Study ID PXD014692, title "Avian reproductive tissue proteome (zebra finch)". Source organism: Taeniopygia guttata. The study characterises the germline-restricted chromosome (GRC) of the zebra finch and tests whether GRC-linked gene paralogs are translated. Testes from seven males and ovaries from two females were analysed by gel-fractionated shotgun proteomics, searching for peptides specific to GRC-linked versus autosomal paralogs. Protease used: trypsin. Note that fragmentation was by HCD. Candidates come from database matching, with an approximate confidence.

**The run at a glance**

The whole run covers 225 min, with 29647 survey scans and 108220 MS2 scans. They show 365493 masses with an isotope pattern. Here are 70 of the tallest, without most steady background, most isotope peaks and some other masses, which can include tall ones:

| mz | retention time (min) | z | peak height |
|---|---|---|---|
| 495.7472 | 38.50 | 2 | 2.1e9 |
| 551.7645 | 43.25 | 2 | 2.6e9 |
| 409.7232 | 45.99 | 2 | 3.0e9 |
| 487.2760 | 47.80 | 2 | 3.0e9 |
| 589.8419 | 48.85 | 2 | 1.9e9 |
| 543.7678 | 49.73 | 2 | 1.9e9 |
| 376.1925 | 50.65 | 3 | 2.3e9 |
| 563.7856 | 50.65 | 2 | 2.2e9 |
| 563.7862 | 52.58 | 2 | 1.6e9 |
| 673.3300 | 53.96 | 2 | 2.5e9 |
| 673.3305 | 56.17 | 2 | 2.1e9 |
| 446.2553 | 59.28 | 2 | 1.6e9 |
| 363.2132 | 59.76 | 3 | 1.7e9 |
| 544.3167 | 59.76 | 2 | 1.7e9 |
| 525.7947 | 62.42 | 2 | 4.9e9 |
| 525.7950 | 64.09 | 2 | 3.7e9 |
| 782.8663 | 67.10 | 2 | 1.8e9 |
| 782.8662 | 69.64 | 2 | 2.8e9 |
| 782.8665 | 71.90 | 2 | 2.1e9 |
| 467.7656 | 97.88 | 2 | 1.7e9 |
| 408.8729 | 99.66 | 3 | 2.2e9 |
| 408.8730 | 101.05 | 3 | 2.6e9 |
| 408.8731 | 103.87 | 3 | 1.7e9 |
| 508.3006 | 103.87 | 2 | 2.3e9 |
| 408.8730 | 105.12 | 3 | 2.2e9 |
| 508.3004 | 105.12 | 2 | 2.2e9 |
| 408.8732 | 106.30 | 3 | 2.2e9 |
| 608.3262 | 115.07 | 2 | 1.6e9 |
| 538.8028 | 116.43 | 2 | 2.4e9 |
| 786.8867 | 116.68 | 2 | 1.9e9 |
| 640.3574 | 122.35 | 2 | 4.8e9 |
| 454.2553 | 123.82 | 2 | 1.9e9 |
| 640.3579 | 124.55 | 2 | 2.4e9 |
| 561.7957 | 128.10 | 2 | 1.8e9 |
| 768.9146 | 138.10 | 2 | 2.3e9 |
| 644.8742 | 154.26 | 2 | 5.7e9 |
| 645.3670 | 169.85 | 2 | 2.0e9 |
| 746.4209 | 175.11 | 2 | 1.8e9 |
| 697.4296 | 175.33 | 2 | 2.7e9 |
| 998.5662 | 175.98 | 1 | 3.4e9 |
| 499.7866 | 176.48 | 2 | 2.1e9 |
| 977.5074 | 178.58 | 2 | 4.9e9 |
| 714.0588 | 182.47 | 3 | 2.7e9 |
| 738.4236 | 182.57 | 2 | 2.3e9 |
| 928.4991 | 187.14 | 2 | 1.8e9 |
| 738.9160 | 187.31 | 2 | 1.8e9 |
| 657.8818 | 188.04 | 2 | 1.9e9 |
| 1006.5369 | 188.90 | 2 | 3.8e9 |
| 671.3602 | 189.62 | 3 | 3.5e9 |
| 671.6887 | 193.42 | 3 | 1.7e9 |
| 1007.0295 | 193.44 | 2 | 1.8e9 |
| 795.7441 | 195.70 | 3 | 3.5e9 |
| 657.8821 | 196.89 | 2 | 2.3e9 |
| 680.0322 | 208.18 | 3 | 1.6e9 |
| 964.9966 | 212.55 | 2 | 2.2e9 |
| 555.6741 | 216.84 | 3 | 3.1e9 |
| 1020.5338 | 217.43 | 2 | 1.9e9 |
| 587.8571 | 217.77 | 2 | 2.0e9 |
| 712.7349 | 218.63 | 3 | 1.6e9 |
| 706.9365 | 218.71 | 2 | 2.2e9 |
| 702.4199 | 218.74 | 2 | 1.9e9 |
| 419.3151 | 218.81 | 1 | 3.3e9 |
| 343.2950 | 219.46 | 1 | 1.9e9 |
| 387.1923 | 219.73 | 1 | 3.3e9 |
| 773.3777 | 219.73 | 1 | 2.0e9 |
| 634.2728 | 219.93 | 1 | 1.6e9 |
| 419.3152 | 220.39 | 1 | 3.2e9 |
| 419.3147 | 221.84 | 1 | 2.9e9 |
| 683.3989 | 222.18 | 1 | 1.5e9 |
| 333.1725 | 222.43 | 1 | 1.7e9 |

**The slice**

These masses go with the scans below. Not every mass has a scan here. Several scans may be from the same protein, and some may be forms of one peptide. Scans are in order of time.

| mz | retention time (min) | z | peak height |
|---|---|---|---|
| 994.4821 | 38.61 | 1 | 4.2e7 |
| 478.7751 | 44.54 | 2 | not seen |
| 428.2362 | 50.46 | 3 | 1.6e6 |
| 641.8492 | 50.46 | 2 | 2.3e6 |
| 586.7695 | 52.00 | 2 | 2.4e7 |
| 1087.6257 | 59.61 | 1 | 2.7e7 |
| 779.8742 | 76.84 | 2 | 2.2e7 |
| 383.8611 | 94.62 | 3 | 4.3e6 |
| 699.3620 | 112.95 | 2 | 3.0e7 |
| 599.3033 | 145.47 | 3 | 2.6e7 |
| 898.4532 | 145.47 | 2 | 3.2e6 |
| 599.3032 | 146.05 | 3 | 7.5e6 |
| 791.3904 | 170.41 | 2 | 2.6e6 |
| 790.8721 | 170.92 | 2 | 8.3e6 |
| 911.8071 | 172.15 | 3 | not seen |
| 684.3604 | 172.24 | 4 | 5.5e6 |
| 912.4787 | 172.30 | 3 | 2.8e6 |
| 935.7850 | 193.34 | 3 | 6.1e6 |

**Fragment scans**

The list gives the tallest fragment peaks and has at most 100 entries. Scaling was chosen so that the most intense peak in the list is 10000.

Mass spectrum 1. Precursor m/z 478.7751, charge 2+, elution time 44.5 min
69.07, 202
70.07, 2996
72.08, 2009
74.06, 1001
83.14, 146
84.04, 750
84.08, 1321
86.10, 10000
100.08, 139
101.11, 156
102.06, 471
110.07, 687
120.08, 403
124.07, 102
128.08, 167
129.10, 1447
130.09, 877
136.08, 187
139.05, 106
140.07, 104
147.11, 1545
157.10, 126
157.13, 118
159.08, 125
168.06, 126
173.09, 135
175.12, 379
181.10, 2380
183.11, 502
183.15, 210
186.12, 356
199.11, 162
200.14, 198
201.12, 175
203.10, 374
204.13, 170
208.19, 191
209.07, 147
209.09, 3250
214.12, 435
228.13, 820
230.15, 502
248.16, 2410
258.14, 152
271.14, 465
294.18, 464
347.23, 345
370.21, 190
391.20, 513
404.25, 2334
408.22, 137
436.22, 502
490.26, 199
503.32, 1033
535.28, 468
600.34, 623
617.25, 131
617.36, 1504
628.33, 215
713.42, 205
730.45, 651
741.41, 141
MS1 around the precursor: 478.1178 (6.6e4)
Peak annotations:
147.11 → y1+
248.16 → y2+
347.23 → y3+
404.25 → y4+
503.32 → y5+
617.36 → y6+
730.45 → y7+
129.10 → y1-H2O+
130.09 → y1-NH3+
230.15 → y2-H2O+
600.34 → y6-NH3+
713.42 → y7-NH3+
209.09 → b2-H2O+
436.22 → b4-H2O+
535.28 → b5-H2O+
102.06 → a1+
199.11 → a2+
157.10 → internal-VG
183.11 → internal-VT-H2O
186.12 → internal-NV-CO
200.14 → internal-IN-CO
201.12 → internal-VT
214.12 → internal-NV
228.13 → internal-IN
258.14 → internal-GVT
271.14 → internal-NVG
370.21 → internal-NVGV
70.07 → Imm-P
72.08 → Imm-V
74.06 → Imm-T
84.04 → Imm-E-H2O
84.08 → Imm-K-NH3
86.10 → Imm-L/I
101.11 → Imm-K
Best match: EPINVGVTK
Posterior probability: 99%
Alternative assignments: none found

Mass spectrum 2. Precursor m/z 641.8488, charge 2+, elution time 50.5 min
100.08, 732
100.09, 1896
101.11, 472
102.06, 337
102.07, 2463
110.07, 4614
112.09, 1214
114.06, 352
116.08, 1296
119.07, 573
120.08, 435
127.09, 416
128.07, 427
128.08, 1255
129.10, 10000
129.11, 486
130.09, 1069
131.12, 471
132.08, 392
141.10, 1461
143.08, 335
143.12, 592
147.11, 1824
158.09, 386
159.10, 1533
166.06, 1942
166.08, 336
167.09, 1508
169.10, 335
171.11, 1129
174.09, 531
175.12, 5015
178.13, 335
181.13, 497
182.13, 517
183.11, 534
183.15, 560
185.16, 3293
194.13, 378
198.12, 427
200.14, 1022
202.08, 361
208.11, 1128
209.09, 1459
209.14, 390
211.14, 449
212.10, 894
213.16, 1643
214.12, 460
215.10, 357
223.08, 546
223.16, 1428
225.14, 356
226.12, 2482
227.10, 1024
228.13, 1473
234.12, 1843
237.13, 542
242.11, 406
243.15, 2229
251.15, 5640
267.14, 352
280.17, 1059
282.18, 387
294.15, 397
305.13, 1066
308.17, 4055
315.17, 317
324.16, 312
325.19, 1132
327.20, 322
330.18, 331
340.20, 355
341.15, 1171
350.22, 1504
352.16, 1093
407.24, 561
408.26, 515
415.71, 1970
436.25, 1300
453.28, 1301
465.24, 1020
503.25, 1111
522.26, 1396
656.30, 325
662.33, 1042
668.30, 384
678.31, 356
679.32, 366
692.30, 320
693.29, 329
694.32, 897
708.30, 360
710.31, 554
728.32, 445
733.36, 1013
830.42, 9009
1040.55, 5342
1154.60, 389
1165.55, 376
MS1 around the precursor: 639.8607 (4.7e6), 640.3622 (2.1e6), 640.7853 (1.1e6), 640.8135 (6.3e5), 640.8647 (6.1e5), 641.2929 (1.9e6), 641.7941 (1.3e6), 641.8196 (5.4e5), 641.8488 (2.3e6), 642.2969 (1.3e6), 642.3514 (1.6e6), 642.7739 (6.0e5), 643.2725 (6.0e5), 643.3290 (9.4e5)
Peak annotations:
175.12 → y1+
733.36 → y7+
830.42 → y8+
415.71 → y8++
1040.55 → y10+
1154.60 → y11+
243.15 → b2+
340.20 → b3+
453.28 → b4+
158.09 → y1-NH3+
225.14 → b2-H2O+
226.12 → b2-NH3+
436.25 → b4-NH3+
101.11 → a1+
325.19 → internal-NPL
102.06 → Imm-E
112.09 → Imm-R-NH3
120.08 → Imm-F
129.11 → Imm-R
Best match: KNPLPPFAGGER
Posterior probability: 99%
Alternative assignments: none found

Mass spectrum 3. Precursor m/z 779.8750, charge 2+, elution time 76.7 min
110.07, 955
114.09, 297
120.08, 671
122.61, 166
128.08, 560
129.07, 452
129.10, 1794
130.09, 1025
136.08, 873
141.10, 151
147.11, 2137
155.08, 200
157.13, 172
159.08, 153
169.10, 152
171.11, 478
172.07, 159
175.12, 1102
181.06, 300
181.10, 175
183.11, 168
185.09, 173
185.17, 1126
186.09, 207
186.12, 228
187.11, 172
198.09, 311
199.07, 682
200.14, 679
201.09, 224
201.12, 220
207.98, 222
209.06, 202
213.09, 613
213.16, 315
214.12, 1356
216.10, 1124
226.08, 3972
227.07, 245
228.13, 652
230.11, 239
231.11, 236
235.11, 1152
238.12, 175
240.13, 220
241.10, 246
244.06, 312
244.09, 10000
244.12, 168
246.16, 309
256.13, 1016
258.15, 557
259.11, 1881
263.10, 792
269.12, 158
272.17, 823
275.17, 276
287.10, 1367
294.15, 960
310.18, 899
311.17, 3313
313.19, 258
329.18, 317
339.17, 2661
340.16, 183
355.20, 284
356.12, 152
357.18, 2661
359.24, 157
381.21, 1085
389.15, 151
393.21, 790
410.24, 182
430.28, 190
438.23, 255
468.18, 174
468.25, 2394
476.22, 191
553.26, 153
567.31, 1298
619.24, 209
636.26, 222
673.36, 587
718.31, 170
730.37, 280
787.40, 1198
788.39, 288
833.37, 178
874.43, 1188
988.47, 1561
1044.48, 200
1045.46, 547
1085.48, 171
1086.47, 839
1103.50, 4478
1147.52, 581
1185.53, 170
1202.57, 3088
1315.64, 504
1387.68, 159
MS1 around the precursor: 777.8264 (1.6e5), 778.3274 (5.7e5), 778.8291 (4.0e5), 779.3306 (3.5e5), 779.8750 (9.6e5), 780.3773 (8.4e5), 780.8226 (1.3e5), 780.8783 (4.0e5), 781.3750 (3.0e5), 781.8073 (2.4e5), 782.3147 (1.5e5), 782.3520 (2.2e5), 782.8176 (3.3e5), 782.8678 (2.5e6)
Peak annotations:
147.11 → y1+
310.18 → y2+
381.21 → y3+
468.25 → y4+
567.31 → y5+
730.37 → y6+
787.40 → y7+
874.43 → y8+
988.47 → y9+
1103.50 → y10+
1202.57 → y11+
1315.64 → y12+
244.09 → b2+
357.18 → b3+
129.10 → y1-H2O+
130.09 → y1-NH3+
1085.48 → y10-H2O+
1086.47 → y10-NH3+
1185.53 → y11-NH3+
226.08 → b2-H2O+
227.07 → b2-NH3+
339.17 → b3-H2O+
438.23 → b4-H2O+
553.26 → b5-H2O+
216.10 → a2+
329.18 → a3+
159.08 → internal-SA
169.10 → internal-VS-H2O
185.17 → internal-IV-CO
187.11 → internal-VS
200.14 → internal-NI-CO
213.16 → internal-IV
228.13 → internal-NI
235.11 → internal-AY
240.13 → internal-VSA-H2O
258.15 → internal-VSA
136.08 → Imm-Y
Best match: ENIVDNSGYVSAYK
Posterior probability: 99%
Alternative assignments: none found

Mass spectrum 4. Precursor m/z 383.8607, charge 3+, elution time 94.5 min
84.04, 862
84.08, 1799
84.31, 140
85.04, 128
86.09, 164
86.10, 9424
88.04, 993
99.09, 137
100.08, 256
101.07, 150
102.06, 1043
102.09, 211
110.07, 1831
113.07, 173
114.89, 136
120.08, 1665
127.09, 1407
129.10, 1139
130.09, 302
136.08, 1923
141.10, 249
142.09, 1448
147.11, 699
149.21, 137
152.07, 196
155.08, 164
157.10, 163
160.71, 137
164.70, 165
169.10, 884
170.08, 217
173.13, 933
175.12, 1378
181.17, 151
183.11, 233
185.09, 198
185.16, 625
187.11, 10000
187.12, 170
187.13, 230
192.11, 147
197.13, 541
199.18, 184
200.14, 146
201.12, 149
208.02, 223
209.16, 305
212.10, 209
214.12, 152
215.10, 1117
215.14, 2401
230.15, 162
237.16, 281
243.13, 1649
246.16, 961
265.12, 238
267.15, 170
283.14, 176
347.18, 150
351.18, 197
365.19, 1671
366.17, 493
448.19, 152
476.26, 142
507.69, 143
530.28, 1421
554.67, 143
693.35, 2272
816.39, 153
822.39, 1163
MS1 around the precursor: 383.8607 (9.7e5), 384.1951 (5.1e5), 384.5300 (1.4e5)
Peak annotations:
175.12 → y1+
246.16 → y2+
192.11 → y3++
530.28 → y4+
693.35 → y5+
347.18 → y5++
822.39 → y6+
215.10 → b2+
88.04 → a1+
187.11 → a2+
215.14 → internal-LE-CO
243.13 → internal-LE
448.19 → internal-YFH
84.04 → Imm-E-H2O
86.10 → Imm-L/I
102.06 → Imm-E
110.07 → Imm-H
120.08 → Imm-F
136.08 → Imm-Y
Best match: DVLEYFHAR
Posterior probability: 99%
Alternative assignments: none found

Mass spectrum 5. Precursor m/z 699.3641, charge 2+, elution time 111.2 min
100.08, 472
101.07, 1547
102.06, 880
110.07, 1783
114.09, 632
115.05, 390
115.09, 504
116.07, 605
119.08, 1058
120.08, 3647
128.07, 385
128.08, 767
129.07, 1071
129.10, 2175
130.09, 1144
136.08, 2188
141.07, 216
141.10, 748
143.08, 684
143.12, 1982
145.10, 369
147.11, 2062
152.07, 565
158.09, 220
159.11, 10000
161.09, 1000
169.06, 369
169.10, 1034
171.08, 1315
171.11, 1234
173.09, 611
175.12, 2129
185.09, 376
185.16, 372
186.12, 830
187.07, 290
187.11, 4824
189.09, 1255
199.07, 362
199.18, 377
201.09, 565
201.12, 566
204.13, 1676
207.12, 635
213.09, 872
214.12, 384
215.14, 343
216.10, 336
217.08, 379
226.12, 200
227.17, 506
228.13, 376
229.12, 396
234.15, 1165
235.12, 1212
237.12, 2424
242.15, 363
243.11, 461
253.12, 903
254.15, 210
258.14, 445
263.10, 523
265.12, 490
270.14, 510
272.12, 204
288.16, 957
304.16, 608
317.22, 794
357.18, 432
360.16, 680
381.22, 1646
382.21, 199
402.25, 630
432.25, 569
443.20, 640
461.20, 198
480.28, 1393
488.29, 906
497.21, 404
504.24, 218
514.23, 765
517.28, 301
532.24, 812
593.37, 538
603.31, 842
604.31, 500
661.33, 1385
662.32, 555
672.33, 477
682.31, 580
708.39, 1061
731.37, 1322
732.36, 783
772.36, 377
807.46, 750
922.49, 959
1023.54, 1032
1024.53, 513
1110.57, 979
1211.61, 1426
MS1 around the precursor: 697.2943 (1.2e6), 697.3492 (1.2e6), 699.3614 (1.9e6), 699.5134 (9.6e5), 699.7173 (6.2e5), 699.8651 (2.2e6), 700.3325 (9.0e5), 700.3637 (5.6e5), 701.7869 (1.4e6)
Peak annotations:
147.11 → y1+
234.15 → y2+
381.22 → y3+
480.28 → y4+
593.37 → y5+
708.39 → y6+
807.46 → y7+
922.49 → y8+
1023.54 → y9+
1110.57 → y10+
1211.61 → y11+
187.11 → b2+
288.16 → b3+
129.10 → y1-H2O+
130.09 → y1-NH3+
169.10 → b2-H2O+
270.14 → b3-H2O+
357.18 → b4-H2O+
159.11 → a2+
120.08 → Imm-F
Best match: SVTSTDVDIVFSK
Posterior probability: 99%
Alternative assignments: none found

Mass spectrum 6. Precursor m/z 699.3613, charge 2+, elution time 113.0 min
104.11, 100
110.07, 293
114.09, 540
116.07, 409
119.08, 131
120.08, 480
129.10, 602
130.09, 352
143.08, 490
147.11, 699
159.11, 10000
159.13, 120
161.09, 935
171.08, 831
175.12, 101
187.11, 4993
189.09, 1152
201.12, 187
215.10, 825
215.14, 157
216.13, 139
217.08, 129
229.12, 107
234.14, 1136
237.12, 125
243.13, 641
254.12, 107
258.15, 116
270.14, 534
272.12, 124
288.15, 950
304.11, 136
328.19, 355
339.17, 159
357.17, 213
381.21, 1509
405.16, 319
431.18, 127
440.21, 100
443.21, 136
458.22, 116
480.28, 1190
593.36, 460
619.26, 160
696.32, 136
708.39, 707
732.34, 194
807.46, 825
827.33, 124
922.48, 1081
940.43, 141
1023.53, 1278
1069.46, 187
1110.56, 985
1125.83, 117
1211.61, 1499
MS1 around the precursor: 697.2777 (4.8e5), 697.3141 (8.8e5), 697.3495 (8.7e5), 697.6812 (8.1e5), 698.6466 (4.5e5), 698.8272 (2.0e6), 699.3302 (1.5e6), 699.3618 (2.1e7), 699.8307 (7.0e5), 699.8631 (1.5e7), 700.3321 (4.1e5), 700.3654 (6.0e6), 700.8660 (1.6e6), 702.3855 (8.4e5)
The same precursor as scan 5, but 2 min later. The peaks in common include that scan's y4+, y5+, y6+, y7+, y8+, y9+, y10+ and y11+.
Peak annotations:
147.11 → y1+
234.14 → y2+
381.21 → y3+
480.28 → y4+
593.36 → y5+
708.39 → y6+
807.46 → y7+
922.48 → y8+
1023.53 → y9+
1110.56 → y10+
1211.61 → y11+
187.11 → b2+
288.15 → b3+
129.10 → y1-H2O+
130.09 → y1-NH3+
216.13 → y2-H2O+
270.14 → b3-H2O+
357.17 → b4-H2O+
458.22 → b5-H2O+
159.11 → a2+
161.09 → internal-TS-CO
171.08 → internal-TS-H2O
189.09 → internal-TS
201.12 → internal-VT
215.10 → internal-DV
217.08 → internal-TD
229.12 → internal-DI
304.11 → internal-STD
328.19 → internal-VDI
405.16 → internal-TSTD
431.18 → internal-TDVD
443.21 → internal-DVDI
120.08 → Imm-F
Best match: SVTSTDVDIVFSK
Posterior probability: 99%
Alternative assignments: none found

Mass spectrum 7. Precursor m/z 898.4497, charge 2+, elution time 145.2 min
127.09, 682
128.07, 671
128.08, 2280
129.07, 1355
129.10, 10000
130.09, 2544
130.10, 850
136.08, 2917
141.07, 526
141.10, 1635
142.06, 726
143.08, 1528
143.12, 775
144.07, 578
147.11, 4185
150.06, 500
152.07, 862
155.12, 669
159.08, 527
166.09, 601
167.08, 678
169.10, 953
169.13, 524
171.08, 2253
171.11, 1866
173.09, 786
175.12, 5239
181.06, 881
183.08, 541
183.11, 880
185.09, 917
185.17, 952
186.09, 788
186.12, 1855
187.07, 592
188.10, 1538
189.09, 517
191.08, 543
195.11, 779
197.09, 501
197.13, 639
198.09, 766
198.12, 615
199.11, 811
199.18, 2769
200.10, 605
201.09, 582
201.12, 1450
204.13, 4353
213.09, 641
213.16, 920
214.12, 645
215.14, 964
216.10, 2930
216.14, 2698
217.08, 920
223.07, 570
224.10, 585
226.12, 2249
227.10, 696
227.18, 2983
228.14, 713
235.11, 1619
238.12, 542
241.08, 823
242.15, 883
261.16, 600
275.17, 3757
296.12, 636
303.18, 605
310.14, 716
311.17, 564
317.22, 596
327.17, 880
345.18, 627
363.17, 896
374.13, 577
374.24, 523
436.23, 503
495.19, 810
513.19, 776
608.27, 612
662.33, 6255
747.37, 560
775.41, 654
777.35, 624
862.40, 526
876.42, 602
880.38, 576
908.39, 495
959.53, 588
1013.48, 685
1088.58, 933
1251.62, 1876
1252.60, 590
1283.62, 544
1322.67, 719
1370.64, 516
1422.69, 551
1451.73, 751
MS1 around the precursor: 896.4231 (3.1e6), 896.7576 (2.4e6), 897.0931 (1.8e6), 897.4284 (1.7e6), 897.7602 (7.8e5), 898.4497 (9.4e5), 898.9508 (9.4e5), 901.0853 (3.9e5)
Peak annotations:
147.11 → y1+
204.13 → y2+
275.17 → y3+
374.24 → y4+
775.41 → y7+
959.53 → y9+
1088.58 → y10+
1251.62 → y11+
1322.67 → y12+
1451.73 → y13+
216.14 → b2+
345.18 → b3+
908.39 → b8+
129.10 → y1-H2O+
130.09 → y1-NH3+
186.12 → y2-H2O+
198.12 → b2-H2O+
199.11 → b2-NH3+
327.17 → b3-H2O+
228.14 → internal-VAG
136.08 → Imm-Y
Best match: SKEEAYEAIC[+57.0215]QLVAGK
Posterior probability: 99%
Alternative assignments: none found

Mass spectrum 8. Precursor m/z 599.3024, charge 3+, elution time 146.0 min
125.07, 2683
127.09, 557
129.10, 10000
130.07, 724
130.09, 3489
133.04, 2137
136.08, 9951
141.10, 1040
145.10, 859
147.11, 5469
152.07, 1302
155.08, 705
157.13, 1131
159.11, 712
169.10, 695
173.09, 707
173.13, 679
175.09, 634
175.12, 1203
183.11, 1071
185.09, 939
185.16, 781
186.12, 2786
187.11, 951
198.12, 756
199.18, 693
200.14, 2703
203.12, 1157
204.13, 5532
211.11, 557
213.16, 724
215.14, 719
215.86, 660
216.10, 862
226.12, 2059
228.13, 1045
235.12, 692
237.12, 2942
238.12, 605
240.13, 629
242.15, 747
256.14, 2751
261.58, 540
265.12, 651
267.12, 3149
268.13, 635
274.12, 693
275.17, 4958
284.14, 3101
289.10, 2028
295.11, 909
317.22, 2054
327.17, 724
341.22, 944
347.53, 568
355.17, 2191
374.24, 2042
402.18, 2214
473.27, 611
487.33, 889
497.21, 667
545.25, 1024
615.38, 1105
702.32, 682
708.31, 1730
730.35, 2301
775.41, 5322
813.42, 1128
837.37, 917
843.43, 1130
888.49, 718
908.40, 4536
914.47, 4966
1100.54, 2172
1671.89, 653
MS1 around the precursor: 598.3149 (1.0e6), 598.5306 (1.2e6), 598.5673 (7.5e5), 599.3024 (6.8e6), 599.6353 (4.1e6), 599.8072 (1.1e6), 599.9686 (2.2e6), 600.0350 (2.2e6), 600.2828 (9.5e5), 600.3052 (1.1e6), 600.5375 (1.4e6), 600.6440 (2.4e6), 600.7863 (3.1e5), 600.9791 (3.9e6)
Same neutral mass as scan 7, in a different charge state. The peaks in common include that scan's b8+, y1+, y2+, y3+, y4+ and y7+.
Peak annotations:
147.11 → y1+
204.13 → y2+
275.17 → y3+
374.24 → y4+
487.33 → y5+
615.38 → y6+
775.41 → y7+
888.49 → y8+
173.09 → b3++
545.25 → b5+
708.31 → b6+
837.37 → b7+
908.40 → b8+
129.10 → y1-H2O+
130.09 → y1-NH3+
186.12 → y2-H2O+
187.11 → y2-NH3+
198.12 → b2-H2O+
327.17 → b3-H2O+
228.13 → internal-VAG
341.22 → internal-QLV
402.18 → internal-IC[+57.0215]Q
133.04 → Imm-C(cam)
136.08 → Imm-Y
Best match: SKEEAYEAIC[+57.0215]QLVAGK
Posterior probability: 99%
Alternative assignments: none found

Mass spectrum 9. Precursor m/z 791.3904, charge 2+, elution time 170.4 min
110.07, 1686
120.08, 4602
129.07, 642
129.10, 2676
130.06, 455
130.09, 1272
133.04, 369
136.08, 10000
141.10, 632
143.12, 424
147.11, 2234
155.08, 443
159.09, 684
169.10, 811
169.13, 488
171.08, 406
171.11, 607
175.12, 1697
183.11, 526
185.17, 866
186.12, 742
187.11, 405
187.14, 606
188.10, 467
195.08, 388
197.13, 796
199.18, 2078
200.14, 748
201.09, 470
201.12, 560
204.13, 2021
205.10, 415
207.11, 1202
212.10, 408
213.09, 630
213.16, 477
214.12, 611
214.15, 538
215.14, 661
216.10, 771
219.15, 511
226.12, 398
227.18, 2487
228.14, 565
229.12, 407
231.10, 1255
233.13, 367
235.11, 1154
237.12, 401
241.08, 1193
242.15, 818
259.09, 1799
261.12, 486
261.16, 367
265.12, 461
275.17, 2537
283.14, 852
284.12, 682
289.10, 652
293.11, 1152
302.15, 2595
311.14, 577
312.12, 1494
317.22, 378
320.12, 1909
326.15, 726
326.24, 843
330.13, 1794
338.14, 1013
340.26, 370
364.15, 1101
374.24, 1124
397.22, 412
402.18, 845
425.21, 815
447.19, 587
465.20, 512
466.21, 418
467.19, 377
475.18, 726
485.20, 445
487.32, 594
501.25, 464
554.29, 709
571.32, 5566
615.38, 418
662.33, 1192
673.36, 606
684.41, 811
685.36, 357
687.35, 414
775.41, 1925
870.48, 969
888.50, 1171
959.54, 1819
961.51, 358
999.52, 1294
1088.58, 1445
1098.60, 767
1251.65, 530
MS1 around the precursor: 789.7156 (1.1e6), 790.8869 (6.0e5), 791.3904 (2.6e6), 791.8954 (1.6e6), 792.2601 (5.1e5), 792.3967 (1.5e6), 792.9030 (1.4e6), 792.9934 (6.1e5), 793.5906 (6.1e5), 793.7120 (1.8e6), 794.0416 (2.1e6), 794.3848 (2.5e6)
Peak annotations:
147.11 → y1+
204.13 → y2+
275.17 → y3+
374.24 → y4+
487.32 → y5+
615.38 → y6+
775.41 → y7+
888.50 → y8+
959.54 → y9+
1088.58 → y10+
1251.65 → y11+
259.09 → b2+
330.13 → b3+
129.10 → y1-H2O+
130.09 → y1-NH3+
186.12 → y2-H2O+
187.11 → y2-NH3+
241.08 → b2-H2O+
312.12 → b3-H2O+
475.18 → b4-H2O+
231.10 → a2+
228.14 → internal-VAG
364.15 → internal-EAY
402.18 → internal-IC[+57.0215]Q
501.25 → internal-C[+57.0215]QLV
133.04 → Imm-C(cam)
136.08 → Imm-Y
Best match: EEAYEAIC[+57.0215]QLVAGK at M+1
Posterior probability: 99%
Alternative assignments: none found

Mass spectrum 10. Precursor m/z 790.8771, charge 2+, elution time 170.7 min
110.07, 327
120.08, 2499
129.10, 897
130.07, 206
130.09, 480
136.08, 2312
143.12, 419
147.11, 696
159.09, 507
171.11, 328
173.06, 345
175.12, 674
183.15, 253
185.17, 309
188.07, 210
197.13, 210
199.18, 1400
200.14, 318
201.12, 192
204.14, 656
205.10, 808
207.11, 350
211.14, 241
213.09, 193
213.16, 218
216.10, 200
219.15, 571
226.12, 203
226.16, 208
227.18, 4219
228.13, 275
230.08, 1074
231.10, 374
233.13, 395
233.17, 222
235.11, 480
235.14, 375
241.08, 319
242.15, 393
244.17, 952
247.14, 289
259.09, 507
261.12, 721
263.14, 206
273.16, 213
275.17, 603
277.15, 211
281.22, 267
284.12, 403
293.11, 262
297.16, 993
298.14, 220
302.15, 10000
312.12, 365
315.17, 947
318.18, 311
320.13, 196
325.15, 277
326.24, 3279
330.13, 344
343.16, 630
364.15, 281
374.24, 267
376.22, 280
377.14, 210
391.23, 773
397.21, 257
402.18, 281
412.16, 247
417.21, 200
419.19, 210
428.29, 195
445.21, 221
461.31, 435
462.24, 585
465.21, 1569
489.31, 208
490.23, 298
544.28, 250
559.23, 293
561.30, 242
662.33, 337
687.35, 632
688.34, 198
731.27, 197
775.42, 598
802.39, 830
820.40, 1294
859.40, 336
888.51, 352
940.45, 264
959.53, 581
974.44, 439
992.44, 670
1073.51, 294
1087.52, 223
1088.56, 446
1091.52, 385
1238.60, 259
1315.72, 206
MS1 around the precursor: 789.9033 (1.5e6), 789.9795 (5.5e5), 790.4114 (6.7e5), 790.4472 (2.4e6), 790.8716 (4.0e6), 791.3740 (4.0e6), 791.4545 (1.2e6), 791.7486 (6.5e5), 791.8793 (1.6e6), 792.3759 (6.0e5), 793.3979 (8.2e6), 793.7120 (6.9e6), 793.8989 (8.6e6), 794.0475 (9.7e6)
Relative to scan 7, the neutral mass is about 215.15 Da lighter. Recurring here: scan 7's y1+, y2+, y3+, y4+, y7+, y9+ and y10+.
Peak annotations:
147.11 → y1+
204.14 → y2+
275.17 → y3+
374.24 → y4+
775.42 → y7+
888.51 → y8+
959.53 → y9+
1088.56 → y10+
259.09 → b2+
330.13 → b3+
129.10 → y1-H2O+
130.09 → y1-NH3+
241.08 → b2-H2O+
312.12 → b3-H2O+
231.10 → a2+
136.08 → Imm-Y
Best match: EEAYEAIC[+57.0215]QLVAGK
Posterior probability: 90%
Alternative assignments: none found

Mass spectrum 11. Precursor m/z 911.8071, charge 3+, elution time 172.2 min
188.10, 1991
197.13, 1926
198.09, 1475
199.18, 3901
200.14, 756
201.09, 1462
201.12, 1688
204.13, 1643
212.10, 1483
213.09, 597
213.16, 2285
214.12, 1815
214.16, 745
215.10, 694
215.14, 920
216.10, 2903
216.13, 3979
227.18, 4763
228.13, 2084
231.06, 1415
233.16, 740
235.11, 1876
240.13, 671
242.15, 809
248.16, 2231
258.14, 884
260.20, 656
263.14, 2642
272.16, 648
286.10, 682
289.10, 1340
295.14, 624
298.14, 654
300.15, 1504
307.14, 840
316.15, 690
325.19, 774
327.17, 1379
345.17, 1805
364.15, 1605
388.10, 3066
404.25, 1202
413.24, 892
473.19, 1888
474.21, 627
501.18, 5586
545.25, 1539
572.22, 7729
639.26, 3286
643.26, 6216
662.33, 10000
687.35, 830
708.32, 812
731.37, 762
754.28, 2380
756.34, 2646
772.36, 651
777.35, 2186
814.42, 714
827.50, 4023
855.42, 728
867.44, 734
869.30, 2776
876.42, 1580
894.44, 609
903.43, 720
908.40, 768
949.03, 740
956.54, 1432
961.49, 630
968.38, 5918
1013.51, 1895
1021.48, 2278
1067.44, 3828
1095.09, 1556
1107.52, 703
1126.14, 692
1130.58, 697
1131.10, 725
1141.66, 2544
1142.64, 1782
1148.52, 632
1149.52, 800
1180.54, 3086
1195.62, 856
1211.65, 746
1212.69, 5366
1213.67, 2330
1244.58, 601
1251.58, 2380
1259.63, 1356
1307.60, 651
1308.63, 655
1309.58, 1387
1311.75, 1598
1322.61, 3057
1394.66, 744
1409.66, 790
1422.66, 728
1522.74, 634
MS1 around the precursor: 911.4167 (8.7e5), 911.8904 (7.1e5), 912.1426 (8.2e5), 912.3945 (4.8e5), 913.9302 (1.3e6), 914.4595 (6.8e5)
Against scan 8, this peptide measures about 937.51 Da heavier. Shared peaks include that scan's b5+, b6+ and b8+. Shifted by that mass: scan 8's y2+ to 1141.66 (y11+ here), y3+ to 1212.69 (y12+ here), y4+ to 1311.75 (y13+ here).
Peak annotations:
248.16 → y2+
404.25 → y4+
827.50 → y8+
956.54 → y9+
1141.66 → y11+
1212.69 → y12+
1311.75 → y13+
949.03 → y18++
1095.09 → y20++
1259.63 → y23++
216.13 → b2+
345.17 → b3+
474.21 → b4+
545.25 → b5+
708.32 → b6+
908.40 → b8+
1021.48 → b9+
1309.58 → b11+
1422.66 → b12+
327.17 → b3-H2O+
1107.52 → b20-NH3++
1394.66 → a12+
228.13 → internal-VAG
240.13 → internal-GVT-H2O
258.14 → internal-GVT
325.19 → internal-PIN
364.15 → internal-EAY
Best match: SKEEAYEAIC[+57.0215]QLVAGKEPINVGVTK
Posterior probability: 99%
Alternative assignments: none found

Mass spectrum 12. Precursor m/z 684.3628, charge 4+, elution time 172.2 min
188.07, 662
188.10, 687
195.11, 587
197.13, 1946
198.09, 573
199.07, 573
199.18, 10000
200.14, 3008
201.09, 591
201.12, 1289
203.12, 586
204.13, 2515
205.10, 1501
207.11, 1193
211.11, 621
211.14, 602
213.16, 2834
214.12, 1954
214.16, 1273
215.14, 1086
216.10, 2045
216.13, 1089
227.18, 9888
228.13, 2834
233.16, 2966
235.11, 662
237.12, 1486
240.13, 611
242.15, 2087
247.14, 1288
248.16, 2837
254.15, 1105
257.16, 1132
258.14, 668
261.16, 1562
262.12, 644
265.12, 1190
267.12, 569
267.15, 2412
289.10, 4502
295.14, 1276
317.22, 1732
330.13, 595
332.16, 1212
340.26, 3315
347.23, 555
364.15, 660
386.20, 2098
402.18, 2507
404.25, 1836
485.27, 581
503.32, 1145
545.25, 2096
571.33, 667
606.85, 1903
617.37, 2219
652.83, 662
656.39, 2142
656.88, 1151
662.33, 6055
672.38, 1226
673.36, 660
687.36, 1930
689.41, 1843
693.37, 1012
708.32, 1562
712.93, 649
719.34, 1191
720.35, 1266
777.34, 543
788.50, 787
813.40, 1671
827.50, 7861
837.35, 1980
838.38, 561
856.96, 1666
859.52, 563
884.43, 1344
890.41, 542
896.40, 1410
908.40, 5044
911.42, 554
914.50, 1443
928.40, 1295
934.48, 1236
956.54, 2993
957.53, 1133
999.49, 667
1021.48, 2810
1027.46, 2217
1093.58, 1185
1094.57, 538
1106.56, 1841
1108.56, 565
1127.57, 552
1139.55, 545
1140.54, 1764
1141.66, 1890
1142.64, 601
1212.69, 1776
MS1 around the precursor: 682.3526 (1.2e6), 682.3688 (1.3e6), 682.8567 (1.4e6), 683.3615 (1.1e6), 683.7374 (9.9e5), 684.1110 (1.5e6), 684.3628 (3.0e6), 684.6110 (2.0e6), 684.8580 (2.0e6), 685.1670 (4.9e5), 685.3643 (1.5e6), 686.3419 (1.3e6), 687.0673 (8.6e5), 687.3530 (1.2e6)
Peak annotations:
248.16 → y2+
347.23 → y3+
404.25 → y4+
503.32 → y5+
617.37 → y6+
827.50 → y8+
956.54 → y9+
1141.66 → y11+
571.33 → y11++
1212.69 → y12+
606.85 → y12++
656.39 → y13++
712.93 → y14++
856.96 → y16++
216.13 → b2+
545.25 → b5+
708.32 → b6+
837.35 → b7+
908.40 → b8+
1021.48 → b9+
228.13 → internal-VAG
240.13 → internal-GVT-H2O
257.16 → internal-AGK
258.14 → internal-GVT
330.13 → internal-EEA
364.15 → internal-EAY
386.20 → internal-AGKE
402.18 → internal-IC[+57.0215]Q
Best match: SKEEAYEAIC[+57.0215]QLVAGKEPINVGVTK at M+1
Posterior probability: 99%
Alternative assignments: none found

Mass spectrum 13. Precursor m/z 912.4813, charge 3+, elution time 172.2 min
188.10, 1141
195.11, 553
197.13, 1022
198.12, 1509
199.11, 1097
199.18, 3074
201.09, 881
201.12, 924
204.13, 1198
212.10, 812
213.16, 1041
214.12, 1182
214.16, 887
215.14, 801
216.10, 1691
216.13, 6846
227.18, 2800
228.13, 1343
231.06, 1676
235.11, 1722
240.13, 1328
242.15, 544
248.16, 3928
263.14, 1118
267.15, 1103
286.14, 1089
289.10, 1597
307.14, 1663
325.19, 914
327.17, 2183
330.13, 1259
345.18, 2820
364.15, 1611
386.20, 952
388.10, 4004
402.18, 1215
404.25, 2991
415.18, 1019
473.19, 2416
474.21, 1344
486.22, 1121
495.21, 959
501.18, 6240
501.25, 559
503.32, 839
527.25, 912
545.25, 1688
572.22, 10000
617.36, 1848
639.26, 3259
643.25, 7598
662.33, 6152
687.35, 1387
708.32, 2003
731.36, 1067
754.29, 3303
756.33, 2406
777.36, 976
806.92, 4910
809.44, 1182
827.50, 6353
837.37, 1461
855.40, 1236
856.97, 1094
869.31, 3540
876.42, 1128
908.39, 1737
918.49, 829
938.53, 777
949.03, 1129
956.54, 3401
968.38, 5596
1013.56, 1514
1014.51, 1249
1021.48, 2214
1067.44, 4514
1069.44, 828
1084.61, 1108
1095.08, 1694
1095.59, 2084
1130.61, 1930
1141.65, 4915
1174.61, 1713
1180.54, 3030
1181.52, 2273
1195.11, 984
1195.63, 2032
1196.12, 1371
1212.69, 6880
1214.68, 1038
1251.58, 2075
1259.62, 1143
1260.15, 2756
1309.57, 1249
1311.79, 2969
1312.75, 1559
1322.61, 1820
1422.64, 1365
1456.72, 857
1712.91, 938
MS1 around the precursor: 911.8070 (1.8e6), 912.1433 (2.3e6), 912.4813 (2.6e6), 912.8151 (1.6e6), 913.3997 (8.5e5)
Peak annotations:
248.16 → y2+
404.25 → y4+
503.32 → y5+
617.36 → y6+
827.50 → y8+
956.54 → y9+
1141.65 → y11+
1212.69 → y12+
1311.79 → y13+
1712.91 → y16+
856.97 → y16++
949.03 → y18++
1013.56 → y19++
1095.08 → y20++
1130.61 → y21++
1195.11 → y22++
1259.62 → y23++
216.13 → b2+
345.18 → b3+
474.21 → b4+
545.25 → b5+
708.32 → b6+
837.37 → b7+
908.39 → b8+
1021.48 → b9+
1181.52 → b10+
1309.57 → b11+
1422.64 → b12+
938.53 → y9-H2O+
198.12 → b2-H2O+
199.11 → b2-NH3+
327.17 → b3-H2O+
527.25 → b5-H2O+
228.13 → internal-VAG
325.19 → internal-PIN
330.13 → internal-EEA
364.15 → internal-EAY
386.20 → internal-AGKE
402.18 → internal-IC[+57.0215]Q
501.25 → internal-C[+57.0215]QLV
Best match: SKEEAYEAIC[+57.0215]QLVAGKEPINVGVTK at M+2
Posterior probability: 99%
Alternative assignments: none found

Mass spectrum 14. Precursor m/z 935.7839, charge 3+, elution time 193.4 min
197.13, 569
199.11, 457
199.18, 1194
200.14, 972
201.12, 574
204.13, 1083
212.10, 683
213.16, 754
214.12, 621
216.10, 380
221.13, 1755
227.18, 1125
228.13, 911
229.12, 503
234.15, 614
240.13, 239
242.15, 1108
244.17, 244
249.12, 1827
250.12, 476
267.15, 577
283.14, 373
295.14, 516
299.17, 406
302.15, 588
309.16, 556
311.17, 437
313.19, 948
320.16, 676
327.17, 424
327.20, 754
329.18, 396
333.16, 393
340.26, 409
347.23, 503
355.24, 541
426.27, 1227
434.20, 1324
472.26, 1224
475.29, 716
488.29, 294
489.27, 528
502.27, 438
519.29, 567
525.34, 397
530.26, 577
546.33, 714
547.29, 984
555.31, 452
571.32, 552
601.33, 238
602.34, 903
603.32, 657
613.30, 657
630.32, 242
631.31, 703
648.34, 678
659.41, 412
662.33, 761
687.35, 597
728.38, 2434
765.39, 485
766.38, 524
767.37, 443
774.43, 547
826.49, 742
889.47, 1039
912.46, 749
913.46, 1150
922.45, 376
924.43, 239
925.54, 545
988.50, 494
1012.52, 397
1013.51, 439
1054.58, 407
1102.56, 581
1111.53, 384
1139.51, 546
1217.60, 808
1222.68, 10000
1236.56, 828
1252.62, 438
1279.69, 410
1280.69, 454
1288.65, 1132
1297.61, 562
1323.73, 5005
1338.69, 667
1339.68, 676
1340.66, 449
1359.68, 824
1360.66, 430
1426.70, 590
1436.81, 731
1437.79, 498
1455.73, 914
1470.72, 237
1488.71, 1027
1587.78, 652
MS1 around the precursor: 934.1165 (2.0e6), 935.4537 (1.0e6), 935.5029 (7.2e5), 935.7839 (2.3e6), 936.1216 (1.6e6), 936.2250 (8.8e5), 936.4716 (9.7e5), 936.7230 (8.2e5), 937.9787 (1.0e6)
Peak annotations:
204.13 → y2+
489.27 → y5+
602.34 → y6+
1455.73 → y14+
728.38 → y14++
1111.53 → y20++
1297.61 → y24++
212.10 → b2+
309.16 → b3+
1340.66 → y13-H2O+
Best match: NPPGFAFVEFEDPRDAEDAVLGLDGK
Posterior probability: 90%
Alternative assignments: none found

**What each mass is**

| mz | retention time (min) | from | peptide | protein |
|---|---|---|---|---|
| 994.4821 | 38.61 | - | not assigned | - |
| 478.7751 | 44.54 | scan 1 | EPINVGVTK | TPPP3 |
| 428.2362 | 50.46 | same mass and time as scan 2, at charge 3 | KNPLPPFAGGER | SERBP1 |
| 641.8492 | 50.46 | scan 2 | KNPLPPFAGGER | SERBP1 |
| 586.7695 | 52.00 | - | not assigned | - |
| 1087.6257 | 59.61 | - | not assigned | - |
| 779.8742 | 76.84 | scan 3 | ENIVDNSGYVSAYK | TPPP3 |
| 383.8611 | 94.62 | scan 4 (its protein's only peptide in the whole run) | DVLEYFHAR | RARRES2 (rests on one peptide) |
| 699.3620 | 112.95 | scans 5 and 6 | SVTSTDVDIVFSK | TPPP3 |
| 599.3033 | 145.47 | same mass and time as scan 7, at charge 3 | SKEEAYEAIC[+57.0215]QLVAGK | TPPP3 |
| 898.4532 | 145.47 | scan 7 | SKEEAYEAIC[+57.0215]QLVAGK | TPPP3 |
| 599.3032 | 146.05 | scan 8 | SKEEAYEAIC[+57.0215]QLVAGK | TPPP3 |
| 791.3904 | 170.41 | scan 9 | EEAYEAIC[+57.0215]QLVAGK at M+1 | TPPP3 |
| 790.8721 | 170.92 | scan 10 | EEAYEAIC[+57.0215]QLVAGK | TPPP3 |
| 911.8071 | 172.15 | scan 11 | SKEEAYEAIC[+57.0215]QLVAGKEPINVGVTK | TPPP3 |
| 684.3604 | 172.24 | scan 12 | SKEEAYEAIC[+57.0215]QLVAGKEPINVGVTK at M+1 | TPPP3 |
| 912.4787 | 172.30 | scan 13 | SKEEAYEAIC[+57.0215]QLVAGKEPINVGVTK at M+2 | TPPP3 |
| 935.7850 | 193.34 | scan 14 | NPPGFAFVEFEDPRDAEDAVLGLDGK | Serine/arginine-rich splicing factor 7 (H0YV34) |

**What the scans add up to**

- Scans 1, 3, 5, 6, 7, 8, 9, 10, 11, 12 and 13: 6 peptides of Tubulin polymerization-promoting protein family member 3 (TPPP3, H0Z5T1). These scans cover residues 142-154, 184-208 and 245-258 of its 269 residues.